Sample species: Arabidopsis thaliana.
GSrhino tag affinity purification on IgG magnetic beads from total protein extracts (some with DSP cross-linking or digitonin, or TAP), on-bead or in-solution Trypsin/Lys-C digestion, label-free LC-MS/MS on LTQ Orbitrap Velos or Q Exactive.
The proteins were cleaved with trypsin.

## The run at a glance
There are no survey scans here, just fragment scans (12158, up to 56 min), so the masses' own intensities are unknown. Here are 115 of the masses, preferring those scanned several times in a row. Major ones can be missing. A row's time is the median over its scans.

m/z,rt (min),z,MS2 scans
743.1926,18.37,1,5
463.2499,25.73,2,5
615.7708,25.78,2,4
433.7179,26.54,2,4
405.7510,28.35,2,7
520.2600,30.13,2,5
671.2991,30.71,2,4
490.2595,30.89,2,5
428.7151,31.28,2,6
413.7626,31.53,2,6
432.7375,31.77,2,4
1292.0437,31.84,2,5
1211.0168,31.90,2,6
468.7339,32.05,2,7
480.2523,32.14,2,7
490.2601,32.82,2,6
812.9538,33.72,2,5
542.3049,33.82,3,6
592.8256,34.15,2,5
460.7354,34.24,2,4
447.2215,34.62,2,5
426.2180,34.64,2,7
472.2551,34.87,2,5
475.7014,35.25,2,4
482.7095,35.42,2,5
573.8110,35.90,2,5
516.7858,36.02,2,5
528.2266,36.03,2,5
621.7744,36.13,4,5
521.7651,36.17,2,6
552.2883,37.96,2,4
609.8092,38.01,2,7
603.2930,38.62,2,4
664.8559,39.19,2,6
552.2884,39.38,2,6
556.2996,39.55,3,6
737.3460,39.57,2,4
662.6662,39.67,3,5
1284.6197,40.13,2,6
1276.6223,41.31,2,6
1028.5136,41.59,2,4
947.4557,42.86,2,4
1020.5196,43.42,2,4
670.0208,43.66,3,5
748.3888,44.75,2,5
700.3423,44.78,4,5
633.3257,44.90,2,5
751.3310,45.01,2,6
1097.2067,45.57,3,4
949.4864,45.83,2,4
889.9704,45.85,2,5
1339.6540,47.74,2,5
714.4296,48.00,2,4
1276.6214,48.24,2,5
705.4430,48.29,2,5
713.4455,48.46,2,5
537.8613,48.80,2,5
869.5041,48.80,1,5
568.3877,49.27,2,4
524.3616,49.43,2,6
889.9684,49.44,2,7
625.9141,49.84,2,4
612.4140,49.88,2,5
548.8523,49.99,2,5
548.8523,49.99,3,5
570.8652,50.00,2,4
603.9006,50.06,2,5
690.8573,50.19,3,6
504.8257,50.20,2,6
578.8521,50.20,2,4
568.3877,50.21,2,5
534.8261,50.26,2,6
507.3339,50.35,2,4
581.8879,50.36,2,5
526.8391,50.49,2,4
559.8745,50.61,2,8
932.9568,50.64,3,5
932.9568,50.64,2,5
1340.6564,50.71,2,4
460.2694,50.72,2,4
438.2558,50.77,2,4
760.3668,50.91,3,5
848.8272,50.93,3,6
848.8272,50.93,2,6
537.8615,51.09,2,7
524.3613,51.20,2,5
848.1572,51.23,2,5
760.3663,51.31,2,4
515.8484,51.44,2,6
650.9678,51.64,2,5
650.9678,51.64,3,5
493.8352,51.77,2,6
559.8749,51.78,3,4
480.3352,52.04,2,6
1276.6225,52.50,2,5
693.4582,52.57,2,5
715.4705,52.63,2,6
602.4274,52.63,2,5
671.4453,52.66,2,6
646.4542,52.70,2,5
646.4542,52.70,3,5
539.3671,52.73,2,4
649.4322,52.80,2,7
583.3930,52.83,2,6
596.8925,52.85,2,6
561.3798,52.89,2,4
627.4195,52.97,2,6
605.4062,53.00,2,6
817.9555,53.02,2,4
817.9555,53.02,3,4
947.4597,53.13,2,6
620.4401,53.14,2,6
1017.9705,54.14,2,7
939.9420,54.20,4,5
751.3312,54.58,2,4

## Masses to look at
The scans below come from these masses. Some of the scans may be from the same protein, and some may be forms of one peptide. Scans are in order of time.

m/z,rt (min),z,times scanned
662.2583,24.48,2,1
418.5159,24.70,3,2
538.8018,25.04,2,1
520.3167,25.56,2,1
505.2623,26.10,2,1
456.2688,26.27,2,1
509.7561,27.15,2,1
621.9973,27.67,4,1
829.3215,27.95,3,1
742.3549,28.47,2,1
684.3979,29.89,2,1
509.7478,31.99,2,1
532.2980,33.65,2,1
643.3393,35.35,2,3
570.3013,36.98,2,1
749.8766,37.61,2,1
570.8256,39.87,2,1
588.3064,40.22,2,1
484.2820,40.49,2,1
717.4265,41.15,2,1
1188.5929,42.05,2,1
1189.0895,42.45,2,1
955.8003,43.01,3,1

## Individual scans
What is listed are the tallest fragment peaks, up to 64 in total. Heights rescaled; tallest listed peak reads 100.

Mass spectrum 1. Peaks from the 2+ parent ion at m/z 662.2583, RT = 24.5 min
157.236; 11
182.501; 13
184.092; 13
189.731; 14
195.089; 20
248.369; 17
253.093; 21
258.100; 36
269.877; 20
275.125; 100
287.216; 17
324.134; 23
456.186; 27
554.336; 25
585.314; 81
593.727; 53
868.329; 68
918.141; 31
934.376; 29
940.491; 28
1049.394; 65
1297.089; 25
Fragment assignments: 456.186 y4, 934.376 y8, 1049.394 y9 +D, 593.727 y10++ +H, 275.125 b2 +HH, 868.329 b7, 195.089 internal-HG, 253.093 internal-HD, 324.134 internal-HGE
Peptide: HHDSNNYHGEN
Confidence in the match: probable
Not ruled out: none close

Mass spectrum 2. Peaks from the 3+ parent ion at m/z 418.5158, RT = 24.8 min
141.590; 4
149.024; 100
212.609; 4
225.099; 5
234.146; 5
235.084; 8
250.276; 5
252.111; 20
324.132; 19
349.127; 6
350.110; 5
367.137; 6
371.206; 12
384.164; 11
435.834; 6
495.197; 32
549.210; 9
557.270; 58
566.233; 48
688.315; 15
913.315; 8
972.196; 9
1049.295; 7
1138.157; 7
Fragment assignments: 234.146 y2 +SK, 371.206 y3 +H, 557.270 y5 +GE, 688.315 y6 +M, 252.111 b2 +NH, 367.137 b3 +D, 495.197 b4 +Q, 566.233 b5 +A, 235.084 b2-NH3, 349.127 b3-H2O, 350.110 b3-NH3, 549.210 b5-NH3, 225.099 internal-HS, 324.132 internal-GEH
Peptide: NHDQAMGEHSK
Confidence in the match: confident
Not ruled out: none close

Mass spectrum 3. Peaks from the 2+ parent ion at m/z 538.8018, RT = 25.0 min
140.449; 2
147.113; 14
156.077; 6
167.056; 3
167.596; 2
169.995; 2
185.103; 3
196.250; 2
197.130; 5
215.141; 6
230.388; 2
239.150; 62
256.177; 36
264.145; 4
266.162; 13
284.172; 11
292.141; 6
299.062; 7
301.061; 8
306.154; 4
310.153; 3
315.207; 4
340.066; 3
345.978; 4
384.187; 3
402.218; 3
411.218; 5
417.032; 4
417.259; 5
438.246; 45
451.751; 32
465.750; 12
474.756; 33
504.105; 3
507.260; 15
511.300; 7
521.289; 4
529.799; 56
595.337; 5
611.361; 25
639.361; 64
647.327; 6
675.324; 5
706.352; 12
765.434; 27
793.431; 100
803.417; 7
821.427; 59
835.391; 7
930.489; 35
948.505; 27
Fragment assignments: 147.113 y1 +K, 284.172 y2 +H, 438.246 y4 +PG, 821.427 y8, 411.218 y8++, 256.177 b2 +VR, 511.300 b5 +PGT, 639.361 b6 +Q, 793.431 b8 +PG, 930.489 b9 +H, 465.750 b9++, 266.162 y2-H2O, 803.417 y8-H2O, 239.150 b2-NH3, 611.361 a6, 765.434 a8, 529.799 precursor-H2O++, 292.141 internal-PGH, 384.187 internal-PGTQ
Peptide: VRPGTQPGHK
Confidence in the match: confident
Not ruled out: none close

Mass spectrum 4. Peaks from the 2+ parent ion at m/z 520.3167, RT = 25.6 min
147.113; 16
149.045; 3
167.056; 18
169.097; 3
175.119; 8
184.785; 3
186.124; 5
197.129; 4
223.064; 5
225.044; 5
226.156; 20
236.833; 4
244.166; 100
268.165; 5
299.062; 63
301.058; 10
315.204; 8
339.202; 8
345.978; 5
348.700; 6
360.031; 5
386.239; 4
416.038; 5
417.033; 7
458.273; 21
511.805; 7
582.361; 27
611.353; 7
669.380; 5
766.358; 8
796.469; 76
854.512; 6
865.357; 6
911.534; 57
Fragment assignments: 147.113 y1 +K, 244.166 y2 +P, 315.204 y3 +A, 386.239 y4 +A, 582.361 y6 +PV, 854.512 y9 +SGK, 911.534 y10 +G, 186.124 b2 +KG, 458.273 b5 +SGK, 796.469 b9, 226.156 y2-H2O, 169.097 b2-NH3, 511.805 precursor-NH3++, 197.129 internal-PV, 268.165 internal-PVA, 339.202 internal-PVAA
Peptide: KGSGKPVAAPK
Confidence in the match: confident
Not ruled out: none close

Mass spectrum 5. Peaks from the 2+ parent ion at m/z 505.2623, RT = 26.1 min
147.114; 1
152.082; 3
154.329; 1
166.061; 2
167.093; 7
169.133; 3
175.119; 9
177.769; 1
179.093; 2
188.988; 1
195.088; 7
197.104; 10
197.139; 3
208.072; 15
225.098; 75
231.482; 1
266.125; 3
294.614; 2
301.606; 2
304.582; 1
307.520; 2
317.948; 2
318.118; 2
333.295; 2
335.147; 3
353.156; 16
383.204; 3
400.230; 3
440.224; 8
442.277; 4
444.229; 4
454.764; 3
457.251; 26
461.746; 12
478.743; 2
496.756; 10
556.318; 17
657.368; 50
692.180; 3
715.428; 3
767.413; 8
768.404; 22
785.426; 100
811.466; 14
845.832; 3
Fragment assignments: 175.119 y1 +R, 400.230 y3 +PQ, 457.251 y4 +G, 556.318 y5 +V, 657.368 y6 +T, 785.426 y7 +Q, 461.746 y8++ +H, 225.098 b2 +SH, 353.156 b3 +Q, 383.204 y3-NH3, 440.224 y4-NH3, 767.413 y7-H2O, 768.404 y7-NH3, 335.147 b3-H2O, 197.104 a2, 266.125 internal-HQ
Peptide: SHQTVGPQR
Confidence in the match: confident
Not ruled out: none close

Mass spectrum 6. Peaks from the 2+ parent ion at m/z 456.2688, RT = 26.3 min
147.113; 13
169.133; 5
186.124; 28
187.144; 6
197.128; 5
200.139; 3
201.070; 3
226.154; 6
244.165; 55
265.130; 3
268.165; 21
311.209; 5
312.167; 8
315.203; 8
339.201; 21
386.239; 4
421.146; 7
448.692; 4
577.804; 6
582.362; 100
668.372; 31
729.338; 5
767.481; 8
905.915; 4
Against scan 4, this peptide measures about 128.10 Da lighter. The peaks in common include that scan's y1, y2, y3, y4 and y6. Shifted by that mass: that scan's b9 to 668.372 (b8 here).
Fragment assignments: 147.113 y1 +K, 244.165 y2 +P, 315.203 y3 +A, 386.239 y4 +A, 582.362 y6 +PV, 767.481 y8 +GK, 668.372 b8, 226.154 y2-H2O, 312.167 b4-H2O, 169.133 internal-PV-CO, 186.124 internal-GK, 197.128 internal-PV, 268.165 internal-PVA, 339.201 internal-PVAA
Peptide: GSGKPVAAPK
Confidence in the match: confident
Not ruled out: none close

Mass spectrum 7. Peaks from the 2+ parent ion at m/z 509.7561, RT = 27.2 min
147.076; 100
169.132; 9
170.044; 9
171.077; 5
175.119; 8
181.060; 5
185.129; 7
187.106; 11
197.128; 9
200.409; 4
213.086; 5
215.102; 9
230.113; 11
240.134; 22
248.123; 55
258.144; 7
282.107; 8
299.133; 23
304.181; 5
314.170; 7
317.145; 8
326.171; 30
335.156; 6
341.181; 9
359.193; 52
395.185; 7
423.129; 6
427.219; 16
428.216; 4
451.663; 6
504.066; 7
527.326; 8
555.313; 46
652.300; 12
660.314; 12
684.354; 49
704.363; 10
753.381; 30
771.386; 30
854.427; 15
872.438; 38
Fragment assignments: 147.076 y1 +Q, 248.123 y2 +T, 335.156 y3 +S, 660.314 y6 +PVE, 258.144 b2 +KE, 359.193 b3 +T, 555.313 b5 +PV, 684.354 b6 +E, 771.386 b7 +S, 872.438 b8 +T, 230.113 y2-H2O, 317.145 y3-H2O, 240.134 b2-H2O, 341.181 b3-H2O, 753.381 b7-H2O, 854.427 b8-H2O, 169.132 internal-PV-CO, 197.128 internal-PV, 326.171 internal-PVE, 427.219 internal-ETPV
Peptide: KETPVESTQ
Confidence in the match: confident
Not ruled out: none close

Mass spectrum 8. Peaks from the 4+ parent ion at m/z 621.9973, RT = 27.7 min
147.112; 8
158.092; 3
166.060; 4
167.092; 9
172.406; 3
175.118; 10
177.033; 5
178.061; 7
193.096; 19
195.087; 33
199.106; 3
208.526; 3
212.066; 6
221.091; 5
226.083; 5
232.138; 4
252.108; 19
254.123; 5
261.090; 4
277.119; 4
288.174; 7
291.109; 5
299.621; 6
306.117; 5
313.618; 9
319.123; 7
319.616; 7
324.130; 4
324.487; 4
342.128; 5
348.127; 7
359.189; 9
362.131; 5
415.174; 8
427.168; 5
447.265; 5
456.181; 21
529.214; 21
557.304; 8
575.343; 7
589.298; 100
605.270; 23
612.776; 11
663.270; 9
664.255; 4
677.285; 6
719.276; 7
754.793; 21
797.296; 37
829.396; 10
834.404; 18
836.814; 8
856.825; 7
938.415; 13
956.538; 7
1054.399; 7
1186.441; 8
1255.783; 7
Fragment assignments: 319.123 y3 +GEN, 456.181 y4 +H, 1186.441 y10, 719.276 y12++ +NH, 754.793 y13++ +A, 195.087 b2 +GH, 252.108 b3 +G, 415.174 b4 +Y, 529.214 b5 +N, 313.618 b6-NH3++, 342.128 b7-NH3++, 797.296 b9-NH3, 167.092 a2, 306.117 internal-HGE-H2O, 324.130 internal-HGE
Peptide: GHGYNNGGGYANHHDSNNYHGEN
Confidence in the match: probable
Not ruled out: none close

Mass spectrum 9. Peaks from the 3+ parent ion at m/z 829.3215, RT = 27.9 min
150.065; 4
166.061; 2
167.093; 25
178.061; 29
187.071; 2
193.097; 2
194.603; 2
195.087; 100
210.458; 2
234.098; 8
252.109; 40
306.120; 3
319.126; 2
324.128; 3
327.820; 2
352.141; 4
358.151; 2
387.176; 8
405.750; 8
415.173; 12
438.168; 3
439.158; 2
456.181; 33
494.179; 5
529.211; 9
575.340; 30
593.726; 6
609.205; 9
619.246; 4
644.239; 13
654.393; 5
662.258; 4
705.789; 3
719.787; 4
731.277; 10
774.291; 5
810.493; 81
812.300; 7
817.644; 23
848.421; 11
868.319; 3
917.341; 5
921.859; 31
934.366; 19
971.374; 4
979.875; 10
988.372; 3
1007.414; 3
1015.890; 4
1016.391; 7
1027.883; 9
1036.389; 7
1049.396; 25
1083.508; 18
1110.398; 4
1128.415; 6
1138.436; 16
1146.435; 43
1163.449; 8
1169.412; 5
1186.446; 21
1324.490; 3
Against scan 8, the neutral mass is about 0.98 Da heavier. The peaks in common include scan 8's b2, b3, b4, b5, y3, y4 and y10.
Fragment assignments: 319.126 y3 +GEN, 456.181 y4 +H, 619.246 y5 +Y, 934.366 y8 +SNN, 1186.446 y10 +HD, 593.726 y10++, 662.258 y11++ +H, 921.859 y17++, 1036.389 y19++ +NN(deam), 1146.435 y21++ +GY, 195.087 b2 +GH, 252.109 b3 +G, 415.173 b4 +Y, 529.211 b5 +N, 644.239 b6 +N(deam), 1049.396 b11, 1163.449 b12 +N, 1015.890 b19++, 438.168 y4-H2O, 439.158 y4-NH3, 917.341 y8-NH3, 1169.412 y10-NH3, 1027.883 y19-NH3++, 234.098 b3-H2O, 868.319 b17-H2O++, 167.093 a2, 387.176 a4, 187.071 internal-GE, 306.120 internal-HGE-H2O, 324.128 internal-HGE, 358.151 internal-HGY, 1016.391 b19++ isotope
Peptide: GHGYNN(deam)GGGYANHHDSNNYHGEN
Confidence in the match: confident
Not ruled out: none close

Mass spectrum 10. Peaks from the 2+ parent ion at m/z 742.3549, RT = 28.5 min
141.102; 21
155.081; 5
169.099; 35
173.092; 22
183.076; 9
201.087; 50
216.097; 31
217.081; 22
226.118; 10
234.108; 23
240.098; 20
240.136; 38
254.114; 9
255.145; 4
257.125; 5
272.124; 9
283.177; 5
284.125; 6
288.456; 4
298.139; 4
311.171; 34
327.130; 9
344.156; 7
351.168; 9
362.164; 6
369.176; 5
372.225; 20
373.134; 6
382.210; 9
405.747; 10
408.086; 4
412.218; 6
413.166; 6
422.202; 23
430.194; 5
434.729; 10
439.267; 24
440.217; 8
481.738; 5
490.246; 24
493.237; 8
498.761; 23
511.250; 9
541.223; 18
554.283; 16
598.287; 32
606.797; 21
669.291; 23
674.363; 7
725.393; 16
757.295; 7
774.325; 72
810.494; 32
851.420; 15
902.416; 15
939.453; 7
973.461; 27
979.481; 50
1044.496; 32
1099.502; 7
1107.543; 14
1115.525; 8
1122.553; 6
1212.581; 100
Fragment assignments: 234.108 y2 +QS, 362.164 y3 +Q, 774.325 y7, 902.416 y8 +K, 973.461 y9 +A, 1044.496 y10 +A, 1115.525 y11 +A, 1212.581 y12 +P, 606.797 y12++, 201.087 b2 +EA, 272.124 b3 +A, 369.176 b4 +P, 440.217 b5 +A, 511.250 b6 +A, 1122.553 b12, 216.097 y2-H2O, 217.081 y2-NH3, 344.156 y3-H2O, 757.295 y7-NH3, 598.287 y12-NH3++, 183.076 b2-H2O, 254.114 b3-H2O, 351.168 b4-H2O, 422.202 b5-H2O, 493.237 b6-H2O, 173.092 a2, 412.218 a5, 257.125 internal-QQ, 284.125 internal-PAD, 311.171 internal-AAPA, 373.134 internal-DEQ, 413.166 internal-PADE, 439.267 internal-PAAAK, 541.223 internal-PADEQ
Peptide: EAAPAAAKPADEQQS
Confidence in the match: confident
Not ruled out: none close

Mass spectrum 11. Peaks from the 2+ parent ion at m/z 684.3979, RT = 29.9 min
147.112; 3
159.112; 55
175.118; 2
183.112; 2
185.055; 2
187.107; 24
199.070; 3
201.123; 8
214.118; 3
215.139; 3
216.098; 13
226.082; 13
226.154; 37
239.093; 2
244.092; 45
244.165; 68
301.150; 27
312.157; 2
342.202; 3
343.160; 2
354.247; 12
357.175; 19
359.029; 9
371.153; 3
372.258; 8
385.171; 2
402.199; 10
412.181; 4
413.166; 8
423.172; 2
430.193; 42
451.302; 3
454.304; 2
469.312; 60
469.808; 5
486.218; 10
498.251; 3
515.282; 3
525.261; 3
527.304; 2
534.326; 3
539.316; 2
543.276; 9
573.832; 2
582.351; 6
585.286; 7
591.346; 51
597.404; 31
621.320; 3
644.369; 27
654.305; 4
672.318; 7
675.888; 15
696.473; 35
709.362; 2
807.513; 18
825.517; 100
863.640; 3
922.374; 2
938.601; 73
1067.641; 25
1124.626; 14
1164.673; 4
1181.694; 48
Fragment assignments: 147.112 y1 +K, 244.165 y2 +P, 372.258 y3 +K, 469.312 y4 +P, 597.404 y5 +K, 696.473 y6 +V, 825.517 y7 +E, 938.601 y8 +I, 469.808 y8++, 1067.641 y9 +E, 534.326 y9++, 1181.694 y10 +N, 591.346 y10++, 187.107 b2 +SV, 301.150 b3 +N, 430.193 b4 +E, 543.276 b5 +I, 672.318 b6 +E, 1124.626 b10, 226.154 y2-H2O, 354.247 y3-H2O, 451.302 y4-H2O, 807.513 y7-H2O, 412.181 b4-H2O, 413.166 b4-NH3, 525.261 b5-H2O, 654.305 b6-H2O, 159.112 a2, 402.199 a4, 515.282 a5, 675.888 precursor-NH3++, 214.118 internal-VN, 216.098 internal-NE-CO, 226.082 internal-NE-H2O, 244.092 internal-NE, 342.202 internal-IEV, 343.160 internal-VNE, 357.175 internal-NEI, 486.218 internal-NEIE
Peptide: SVNEIEVKPKPK
Confidence in the match: confident
Not ruled out: none close

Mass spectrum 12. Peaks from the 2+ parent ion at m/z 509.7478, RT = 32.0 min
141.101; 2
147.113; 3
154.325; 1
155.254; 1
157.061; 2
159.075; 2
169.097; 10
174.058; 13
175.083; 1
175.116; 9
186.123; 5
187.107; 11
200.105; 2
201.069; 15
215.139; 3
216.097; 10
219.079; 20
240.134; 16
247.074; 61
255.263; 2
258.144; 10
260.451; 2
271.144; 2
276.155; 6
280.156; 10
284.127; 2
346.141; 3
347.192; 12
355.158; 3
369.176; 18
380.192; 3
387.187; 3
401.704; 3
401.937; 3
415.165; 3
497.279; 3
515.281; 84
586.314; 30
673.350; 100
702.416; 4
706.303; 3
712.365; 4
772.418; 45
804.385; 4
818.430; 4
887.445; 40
Fragment assignments: 147.113 y1 +K, 276.155 y2 +E, 347.192 y3 +A, 515.281 y5 +PA, 258.144 y5++, 586.314 y6 +A, 673.350 y7 +S, 772.418 y8 +V, 887.445 y9 +D, 247.074 b2 +MD, 346.141 b3 +V, 415.165 b4-H2O, 219.079 a2, 141.101 internal-AP-CO, 159.075 internal-SA, 169.097 internal-AP, 187.107 internal-VS, 240.134 internal-APA, 369.176 internal-PAAE
Peptide: MDVSAPAAEK
Confidence in the match: confident
Not ruled out: none close

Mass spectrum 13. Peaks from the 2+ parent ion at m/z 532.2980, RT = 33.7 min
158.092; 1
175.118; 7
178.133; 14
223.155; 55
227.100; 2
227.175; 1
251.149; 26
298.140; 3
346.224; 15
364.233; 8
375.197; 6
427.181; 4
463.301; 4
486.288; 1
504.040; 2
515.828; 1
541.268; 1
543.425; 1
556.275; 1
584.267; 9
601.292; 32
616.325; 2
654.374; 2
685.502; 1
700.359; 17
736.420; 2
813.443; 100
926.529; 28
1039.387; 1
Fragment assignments: 175.118 y1 +R, 375.197 y3 +AE, 601.292 y5 +PE, 700.359 y6 +V, 813.443 y7 +L, 926.529 y8 +I, 251.149 b2 +HI, 364.233 b3 +L, 463.301 b4 +V, 158.092 y1-NH3, 584.267 y5-NH3, 346.224 b3-H2O, 223.155 a2, 227.100 internal-PE, 227.175 internal-IL, 298.140 internal-PEA, 427.181 internal-PEAE
Peptide: HILVPEAER
Confidence in the match: confident
Not ruled out: none close

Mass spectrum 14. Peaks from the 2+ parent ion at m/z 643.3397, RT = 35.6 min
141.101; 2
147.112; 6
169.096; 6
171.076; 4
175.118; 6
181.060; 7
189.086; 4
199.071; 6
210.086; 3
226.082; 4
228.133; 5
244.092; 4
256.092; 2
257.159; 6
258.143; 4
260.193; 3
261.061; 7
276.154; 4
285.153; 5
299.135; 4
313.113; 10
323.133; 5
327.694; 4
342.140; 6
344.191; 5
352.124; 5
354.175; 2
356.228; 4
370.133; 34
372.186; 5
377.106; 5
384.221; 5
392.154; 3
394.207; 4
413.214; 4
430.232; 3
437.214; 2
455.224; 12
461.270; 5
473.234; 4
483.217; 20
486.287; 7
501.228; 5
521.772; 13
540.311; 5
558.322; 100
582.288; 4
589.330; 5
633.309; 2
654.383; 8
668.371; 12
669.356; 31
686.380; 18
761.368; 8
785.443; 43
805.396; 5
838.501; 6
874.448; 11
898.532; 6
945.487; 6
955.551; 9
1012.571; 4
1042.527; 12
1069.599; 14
Fragment assignments: 147.112 y1 +K, 260.193 y2 +L, 461.270 y5 +GGS, 558.322 y6 +P, 686.380 y7 +Q, 785.443 y8 +V, 898.532 y9 +L, 955.551 y10 +G, 1012.571 y11 +G, 1069.599 y12 +G, 501.228 b6, 540.311 y6-H2O, 668.371 y7-H2O, 669.356 y7-NH3, 384.221 y8-H2O++, 199.071 b2-H2O, 256.092 b3-H2O, 313.113 b4-H2O, 370.133 b5-H2O, 483.217 b6-H2O, 582.288 b7-H2O, 189.086 a2, 473.234 a6, 228.133 internal-VQ, 258.143 internal-GSL, 285.153 internal-GGGL, 299.135 internal-PGGS
Peptide: ESGGGLVQPGGSLK
Confidence in the match: confident
Not ruled out: none close

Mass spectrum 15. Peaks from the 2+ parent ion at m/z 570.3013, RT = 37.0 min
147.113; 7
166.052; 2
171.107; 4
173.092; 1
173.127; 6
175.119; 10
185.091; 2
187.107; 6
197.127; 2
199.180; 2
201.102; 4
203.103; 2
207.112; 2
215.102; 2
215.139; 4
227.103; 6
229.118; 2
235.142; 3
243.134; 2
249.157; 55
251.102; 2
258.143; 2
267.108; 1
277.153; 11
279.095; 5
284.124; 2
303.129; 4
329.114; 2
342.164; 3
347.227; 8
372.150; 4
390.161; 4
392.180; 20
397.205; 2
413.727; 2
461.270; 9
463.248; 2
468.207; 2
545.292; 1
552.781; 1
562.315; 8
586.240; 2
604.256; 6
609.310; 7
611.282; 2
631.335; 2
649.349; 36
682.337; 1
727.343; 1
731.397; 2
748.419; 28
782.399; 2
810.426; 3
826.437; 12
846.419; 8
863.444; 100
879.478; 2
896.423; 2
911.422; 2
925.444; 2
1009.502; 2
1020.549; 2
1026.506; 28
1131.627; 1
Fragment assignments: 147.113 y1 +K, 347.227 y3 +SL, 461.270 y4 +N, 562.315 y5 +T, 649.349 y6 +S, 748.419 y7 +V, 863.444 y8 +D, 1026.506 y9 +Y, 277.153 b2 +LY, 392.180 b3 +D, 545.292 y5-NH3, 631.335 y6-H2O, 731.397 y7-NH3, 846.419 y8-NH3, 249.157 a2, 187.107 internal-VS, 215.102 internal-DV, 251.102 internal-YD-CO, 279.095 internal-YD, 303.129 internal-STN, 390.161 internal-STNS
Peptide: LYDVSTNSLK
Confidence in the match: confident
Not ruled out: none close

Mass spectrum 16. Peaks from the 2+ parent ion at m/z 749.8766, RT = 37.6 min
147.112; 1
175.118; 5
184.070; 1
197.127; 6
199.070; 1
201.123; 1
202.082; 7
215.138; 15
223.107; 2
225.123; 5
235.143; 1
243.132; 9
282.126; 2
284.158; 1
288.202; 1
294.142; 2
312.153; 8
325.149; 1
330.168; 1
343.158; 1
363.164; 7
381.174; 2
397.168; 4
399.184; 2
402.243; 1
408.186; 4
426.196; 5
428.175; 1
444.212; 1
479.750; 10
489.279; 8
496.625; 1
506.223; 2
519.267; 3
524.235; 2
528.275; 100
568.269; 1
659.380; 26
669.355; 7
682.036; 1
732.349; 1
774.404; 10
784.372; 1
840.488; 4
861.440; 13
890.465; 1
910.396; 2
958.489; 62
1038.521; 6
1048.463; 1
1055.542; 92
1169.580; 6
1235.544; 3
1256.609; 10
Fragment assignments: 175.118 y1 +R, 288.202 y2 +L, 402.243 y3 +N, 489.279 y4 +S, 659.380 y6 +GI, 774.404 y7 +D, 861.440 y8 +S, 958.489 y9 +P, 479.750 y9++, 1055.542 y10 +P, 528.275 y10++, 1169.580 y11 +N, 1256.609 y12 +S, 243.132 b2 +EL, 330.168 b3 +S, 444.212 b4 +N, 1038.521 y10-NH3, 519.267 y10-H2O++, 225.123 b2-H2O, 312.153 b3-H2O, 426.196 b4-H2O, 524.235 b5-NH3, 215.138 a2, 184.070 internal-SN-H2O, 201.123 internal-LS, 202.082 internal-SN, 397.168 internal-PPSD
Peptide: ELSNPPSDGISNLR
Confidence in the match: confident
Not ruled out: none close

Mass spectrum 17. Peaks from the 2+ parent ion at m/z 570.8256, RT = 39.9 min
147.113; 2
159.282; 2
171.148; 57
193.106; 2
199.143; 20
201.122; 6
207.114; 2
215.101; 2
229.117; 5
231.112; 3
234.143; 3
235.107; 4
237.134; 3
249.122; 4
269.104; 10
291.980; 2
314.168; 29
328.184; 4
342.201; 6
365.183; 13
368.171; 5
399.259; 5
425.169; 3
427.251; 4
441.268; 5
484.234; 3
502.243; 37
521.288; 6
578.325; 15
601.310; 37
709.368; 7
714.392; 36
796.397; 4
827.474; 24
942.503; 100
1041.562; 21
Fragment assignments: 147.113 y1 +K, 234.143 y2 +S, 365.183 y3 +M, 502.243 y4 +H, 601.310 y5 +V, 714.392 y6 +I, 827.474 y7 +L, 942.503 y8 +D, 1041.562 y9 +V, 521.288 y9++, 199.143 b2 +VV, 314.168 b3 +D, 427.251 b4 +L, 484.234 y4-H2O, 171.148 a2, 399.259 a4, 201.122 internal-DL-CO, 215.101 internal-VD, 229.117 internal-DL, 237.134 internal-VH, 269.104 internal-HM, 328.184 internal-VDL, 342.201 internal-DLI, 368.171 internal-VHM, 441.268 internal-VDLI
Peptide: VVDLIVHMSK
Confidence in the match: confident
Not ruled out: none close

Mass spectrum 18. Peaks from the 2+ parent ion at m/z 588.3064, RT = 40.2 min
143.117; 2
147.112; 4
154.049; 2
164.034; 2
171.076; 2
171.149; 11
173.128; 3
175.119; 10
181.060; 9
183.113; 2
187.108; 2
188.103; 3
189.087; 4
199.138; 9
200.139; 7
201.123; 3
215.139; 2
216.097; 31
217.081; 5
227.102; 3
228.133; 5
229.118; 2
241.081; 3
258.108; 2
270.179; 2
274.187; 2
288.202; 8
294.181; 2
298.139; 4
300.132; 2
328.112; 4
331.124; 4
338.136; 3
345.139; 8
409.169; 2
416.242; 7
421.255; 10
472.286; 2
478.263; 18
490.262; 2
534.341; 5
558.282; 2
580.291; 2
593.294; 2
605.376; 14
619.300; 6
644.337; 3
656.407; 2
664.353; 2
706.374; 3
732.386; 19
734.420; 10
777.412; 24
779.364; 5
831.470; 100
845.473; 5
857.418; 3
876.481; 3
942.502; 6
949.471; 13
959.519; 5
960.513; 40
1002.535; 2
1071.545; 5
Fragment assignments: 175.119 y1 +R, 274.187 y2 +V, 421.255 y3 +F, 534.341 y4 +I, 605.376 y5 +A, 734.420 y6 +E, 831.470 y7 +P, 416.242 y7++, 960.513 y8 +E, 216.097 b2 +SQ, 345.139 b3 +E, 942.502 y8-H2O, 1071.545 y9-NH3, 328.112 b3-NH3, 188.103 a2, 227.102 internal-EP, 258.108 internal-QE, 298.139 internal-PEA
Peptide: SQEPEAIFVR
Confidence in the match: confident
Not ruled out: none close

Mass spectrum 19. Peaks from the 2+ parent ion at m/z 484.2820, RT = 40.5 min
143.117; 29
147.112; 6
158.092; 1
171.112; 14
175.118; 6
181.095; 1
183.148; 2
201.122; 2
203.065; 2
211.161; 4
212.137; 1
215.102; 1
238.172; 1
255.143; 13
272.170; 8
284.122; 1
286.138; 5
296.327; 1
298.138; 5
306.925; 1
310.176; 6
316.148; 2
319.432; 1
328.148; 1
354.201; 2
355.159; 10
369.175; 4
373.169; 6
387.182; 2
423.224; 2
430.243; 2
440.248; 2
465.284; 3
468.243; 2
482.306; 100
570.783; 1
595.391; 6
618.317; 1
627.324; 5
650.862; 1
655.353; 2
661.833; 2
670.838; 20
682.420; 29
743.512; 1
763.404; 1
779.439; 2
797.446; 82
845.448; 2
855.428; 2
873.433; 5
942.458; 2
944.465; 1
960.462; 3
Fragment assignments: 175.118 y1 +R, 272.170 y2 +P, 482.306 y4 +PL, 595.391 y5 +L, 682.420 y6 +S, 797.446 y7 +D, 171.112 b2 +AV, 286.138 b3 +D, 373.169 b4 +S, 158.092 y1-NH3, 255.143 y2-NH3, 465.284 y4-NH3, 779.439 y7-H2O, 440.248 y8-NH3++, 355.159 b4-H2O, 468.243 b5-H2O, 143.117 a2, 201.122 internal-SL, 203.065 internal-DS, 215.102 internal-VD, 298.138 internal-DSL-H2O, 316.148 internal-DSL
Peptide: AVDSLPLPR
Confidence in the match: confident
Not ruled out: none close

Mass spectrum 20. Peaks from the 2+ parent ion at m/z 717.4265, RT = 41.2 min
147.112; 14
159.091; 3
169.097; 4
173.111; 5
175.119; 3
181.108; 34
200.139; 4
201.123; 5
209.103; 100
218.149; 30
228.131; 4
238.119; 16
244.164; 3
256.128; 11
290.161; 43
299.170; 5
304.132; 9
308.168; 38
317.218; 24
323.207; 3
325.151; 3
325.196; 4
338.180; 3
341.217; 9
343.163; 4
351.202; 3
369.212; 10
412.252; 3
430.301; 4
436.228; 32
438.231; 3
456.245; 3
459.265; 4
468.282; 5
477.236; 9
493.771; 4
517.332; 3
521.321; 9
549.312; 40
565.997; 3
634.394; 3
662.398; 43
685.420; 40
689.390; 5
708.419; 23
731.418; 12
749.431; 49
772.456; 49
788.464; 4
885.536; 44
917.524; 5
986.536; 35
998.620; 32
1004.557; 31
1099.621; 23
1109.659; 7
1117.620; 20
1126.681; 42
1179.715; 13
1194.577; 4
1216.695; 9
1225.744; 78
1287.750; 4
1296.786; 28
Fragment assignments: 147.112 y1 +K, 218.149 y2 +A, 317.218 y3 +V, 430.301 y4 +I, 517.332 y5 +S, 685.420 y7 +PA, 772.456 y8 +S, 885.536 y9 +L, 998.620 y10 +L, 1126.681 y11 +Q, 1225.744 y12 +V, 1296.786 y13 +A, 209.103 b2 +HA, 308.168 b3 +V, 436.228 b4 +Q, 549.312 b5 +L, 662.398 b6 +L, 749.431 b7 +S, 917.524 b9 +PA, 459.265 b9++, 1004.557 b10 +S, 1117.620 b11 +I, 1216.695 b12 +V, 1287.750 b13 +A, 200.139 y2-H2O, 201.123 y2-NH3, 1109.659 y11-NH3, 290.161 b3-H2O, 731.418 b7-H2O, 986.536 b10-H2O, 493.771 b10-H2O++, 1099.621 b11-H2O, 181.108 a2, 521.321 a5, 708.419 precursor-H2O++, 169.097 internal-PA, 228.131 internal-VQ, 238.119 internal-SPA-H2O, 256.128 internal-SPA, 299.170 internal-AVQ, 341.217 internal-VQL, 343.163 internal-SPAS, 369.212 internal-LSPA, 412.252 internal-AVQL, 468.282 internal-PASIV
Peptide: HAVQLLSPASIVAK
Confidence in the match: confident
Not ruled out: none close

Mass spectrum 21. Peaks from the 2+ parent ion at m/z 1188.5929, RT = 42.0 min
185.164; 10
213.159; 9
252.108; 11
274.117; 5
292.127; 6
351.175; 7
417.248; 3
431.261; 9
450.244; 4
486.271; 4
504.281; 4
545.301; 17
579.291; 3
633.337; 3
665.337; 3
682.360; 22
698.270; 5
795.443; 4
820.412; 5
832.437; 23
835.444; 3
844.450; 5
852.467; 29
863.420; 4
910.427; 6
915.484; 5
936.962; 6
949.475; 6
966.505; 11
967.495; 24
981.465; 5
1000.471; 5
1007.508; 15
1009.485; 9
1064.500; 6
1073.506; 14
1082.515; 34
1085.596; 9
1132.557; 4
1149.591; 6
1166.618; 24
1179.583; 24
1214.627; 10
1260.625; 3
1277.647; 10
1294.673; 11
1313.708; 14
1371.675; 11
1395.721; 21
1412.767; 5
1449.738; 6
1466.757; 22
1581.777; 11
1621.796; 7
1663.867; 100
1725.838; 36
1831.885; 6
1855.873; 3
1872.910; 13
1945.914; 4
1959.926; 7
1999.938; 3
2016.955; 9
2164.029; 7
Fragment assignments: 431.261 y4, 545.301 y5 +N, 682.360 y6 +H, 795.443 y7 +L, 852.467 y8 +G, 966.505 y9 +N, 1166.618 y11 +SL, 1294.673 y12 +Q, 1395.721 y13 +T, 1466.757 y14 +A, 1725.838 y17 +SGD, 863.420 y17++, 1872.910 y18 +F, 936.962 y18++, 1959.926 y19 +S, 2016.955 y20 +G, 2164.029 y21 +F, 213.159 b2 +LV, 417.248 b4 +FG, 504.281 b5 +S, 910.427 b9, 981.465 b10 +A, 1082.515 b11 +T, 1831.885 b18, 1945.914 b19 +N, 665.337 y6-NH3, 835.444 y8-NH3, 949.475 y9-NH3, 1149.591 y11-NH3, 1277.647 y12-NH3, 1449.738 y14-NH3, 1621.796 y16-NH3, 1855.873 y18-NH3, 1999.938 y20-NH3, 1000.471 y20-NH3++, 1073.506 y21-H2O++, 486.271 b5-H2O, 633.337 b6-H2O, 1064.500 b11-H2O, 185.164 a2, 1179.583 precursor-H2O++, 252.108 internal-HN, 274.117 internal-FGS-H2O, 292.127 internal-FGS
Peptide: LVFGSFSGDATQSLNGLHNGNLK
Confidence in the match: probable
Not ruled out: none close

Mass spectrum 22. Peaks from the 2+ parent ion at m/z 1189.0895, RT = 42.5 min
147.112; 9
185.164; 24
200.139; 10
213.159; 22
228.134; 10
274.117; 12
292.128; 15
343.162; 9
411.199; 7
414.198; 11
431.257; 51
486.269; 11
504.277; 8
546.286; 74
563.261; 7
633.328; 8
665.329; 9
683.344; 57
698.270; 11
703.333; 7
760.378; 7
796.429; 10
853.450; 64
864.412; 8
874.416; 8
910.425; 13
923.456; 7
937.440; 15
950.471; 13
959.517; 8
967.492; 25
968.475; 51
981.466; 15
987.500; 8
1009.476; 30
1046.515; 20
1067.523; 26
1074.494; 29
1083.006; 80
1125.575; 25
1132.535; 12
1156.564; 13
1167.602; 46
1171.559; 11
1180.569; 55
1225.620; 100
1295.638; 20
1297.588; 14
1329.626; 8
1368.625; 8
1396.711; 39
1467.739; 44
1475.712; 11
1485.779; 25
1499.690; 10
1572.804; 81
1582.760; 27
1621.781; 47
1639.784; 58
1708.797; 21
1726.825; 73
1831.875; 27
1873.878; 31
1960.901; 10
Compared with scan 21, the neutral mass is about 0.99 Da heavier. The peaks in common include that scan's b2, b5, b9, b10, b18 and y4. Moved by the same mass: scan 21's y5 to 546.286, y6 to 683.344, y7 to 796.429, y8 to 853.450, y9 to 967.492.
Fragment assignments: 147.112 y1 +K, 431.257 y4 +GNL, 546.286 y5 +N(deam), 683.344 y6 +H, 796.429 y7 +L, 853.450 y8 +G, 967.492 y9 +N, 1167.602 y11 +SL, 1295.638 y12 +Q, 1396.711 y13 +T, 1467.739 y14 +A, 1582.760 y15 +D, 1639.784 y16 +G, 1726.825 y17 +S, 1873.878 y18 +F, 937.440 y18++, 1960.901 y19 +S, 1009.476 y20++ +G, 1083.006 y21++ +F, 1132.535 y22++ +V, 213.159 b2 +LV, 504.277 b5 +FGS, 910.425 b9, 981.466 b10 +A, 1297.588 b13 +TQS, 1831.875 b18, 950.471 y9-NH3, 1621.781 y16-H2O, 1708.797 y17-H2O, 1074.494 y21-NH3++, 486.269 b5-H2O, 633.328 b6-H2O, 185.164 a2, 1180.569 precursor-NH3++, 200.139 internal-LN-CO, 228.134 internal-LN, 274.117 internal-FGS-H2O, 292.128 internal-FGS
Peptide: LVFGSFSGDATQSLNGLHN(deam)GNLK
Confidence in the match: confident
Not ruled out: none close

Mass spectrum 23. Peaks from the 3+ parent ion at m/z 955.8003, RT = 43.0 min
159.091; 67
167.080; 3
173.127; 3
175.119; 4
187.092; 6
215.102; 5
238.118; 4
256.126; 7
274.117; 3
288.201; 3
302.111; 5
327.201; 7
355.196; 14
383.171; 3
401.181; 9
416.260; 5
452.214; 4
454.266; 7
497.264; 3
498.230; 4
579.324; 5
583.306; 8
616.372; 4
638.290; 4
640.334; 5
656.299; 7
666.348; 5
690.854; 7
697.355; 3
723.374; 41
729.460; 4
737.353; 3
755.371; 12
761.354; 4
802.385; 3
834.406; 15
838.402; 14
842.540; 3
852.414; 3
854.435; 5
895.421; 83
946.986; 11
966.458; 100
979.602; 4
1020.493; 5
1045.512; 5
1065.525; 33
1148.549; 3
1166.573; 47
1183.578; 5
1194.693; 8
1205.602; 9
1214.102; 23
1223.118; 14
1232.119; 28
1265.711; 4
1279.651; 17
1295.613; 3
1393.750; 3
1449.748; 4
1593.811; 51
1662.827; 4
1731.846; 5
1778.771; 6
Fragment assignments: none made
Peptide: unidentified
A peptide near this m/z would explain some peaks: TSVDDQASQHLLSLLQR [z=2] - 175.119 y1, 416.260 y3, 729.460 y6, 842.540 y7, 979.602 y8, 1194.693 y10

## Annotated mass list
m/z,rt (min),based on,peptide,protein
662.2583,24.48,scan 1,HHDSNNYHGEN,RBP47B
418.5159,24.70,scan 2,NHDQAMGEHSK,URT1
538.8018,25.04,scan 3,VRPGTQPGHK,GFA2
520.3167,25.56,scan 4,KGSGKPVAAPK,At5g26710
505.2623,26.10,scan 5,SHQTVGPQR,Flocculation protein (DUF1296) (Q0WUY5)
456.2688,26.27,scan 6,GSGKPVAAPK,At5g26710
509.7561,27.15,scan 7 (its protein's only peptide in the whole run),KETPVESTQ,hypothetical protein (A0A178VP30) (rests on one peptide)
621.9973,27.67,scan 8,GHGYNNGGGYANHHDSNNYHGEN,RBP47B
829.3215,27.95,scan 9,GHGYNN(deam)GGGYANHHDSNNYHGEN,RBP47B
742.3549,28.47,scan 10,EAAPAAAKPADEQQS,GRF1
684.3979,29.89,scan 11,SVNEIEVKPKPK,BUB3.1 (or a close relative)
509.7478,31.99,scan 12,MDVSAPAAEK,At4g26450
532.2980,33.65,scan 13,HILVPEAER,Flocculation protein (DUF1296) (Q0WUY5)
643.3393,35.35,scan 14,ESGGGLVQPGGSLK,-
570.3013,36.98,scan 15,LYDVSTNSLK,BUB3.1
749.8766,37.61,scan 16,ELSNPPSDGISNLR,BUB3.1 (or a close relative)
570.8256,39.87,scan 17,VVDLIVHMSK,GAPC2 (or a close relative)
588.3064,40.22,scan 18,SQEPEAIFVR,BUB3.1
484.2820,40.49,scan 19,AVDSLPLPR,Flocculation protein (DUF1296) (Q0WUY5)
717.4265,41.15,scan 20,HAVQLLSPASIVAK,RIN1
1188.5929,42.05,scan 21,LVFGSFSGDATQSLNGLHNGNLK,URT1
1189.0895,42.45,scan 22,LVFGSFSGDATQSLNGLHN(deam)GNLK,URT1
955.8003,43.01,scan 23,no label,-

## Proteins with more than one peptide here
- Scans 1, 8 and 9: 2 peptides of Polyadenylate-binding protein RBP47B (RBP47B, Q0WW84). These scans cover residues 413-435 of its 435 residues.
- Scans 2, 21 and 22: 2 peptides of UTP:RNA uridylyltransferase 1 (URT1, O64642). These scans cover residues 155-177 and 268-278 of its 764 residues.
- Scans 4 and 6: 2 peptides of Glutamate--tRNA ligase, cytoplasmic (At5g26710, O82462). These scans cover residues 174-184 of its 719 residues.
- Scans 5, 13 and 19: 3 peptides of Flocculation protein (DUF1296) (At3g07660, Q0WUY5). These scans cover residues 215-223, 292-300 and 374-382 of its 841 residues.
- Scans 11, 15, 16 and 18: 4 peptides of Mitotic checkpoint protein BUB3.1 (BUB3.1, Q9LJN8). These scans cover residues 11-24, 43-52 and 312-333 of its 340 residues. 2 of the peptides could also come from a close relative.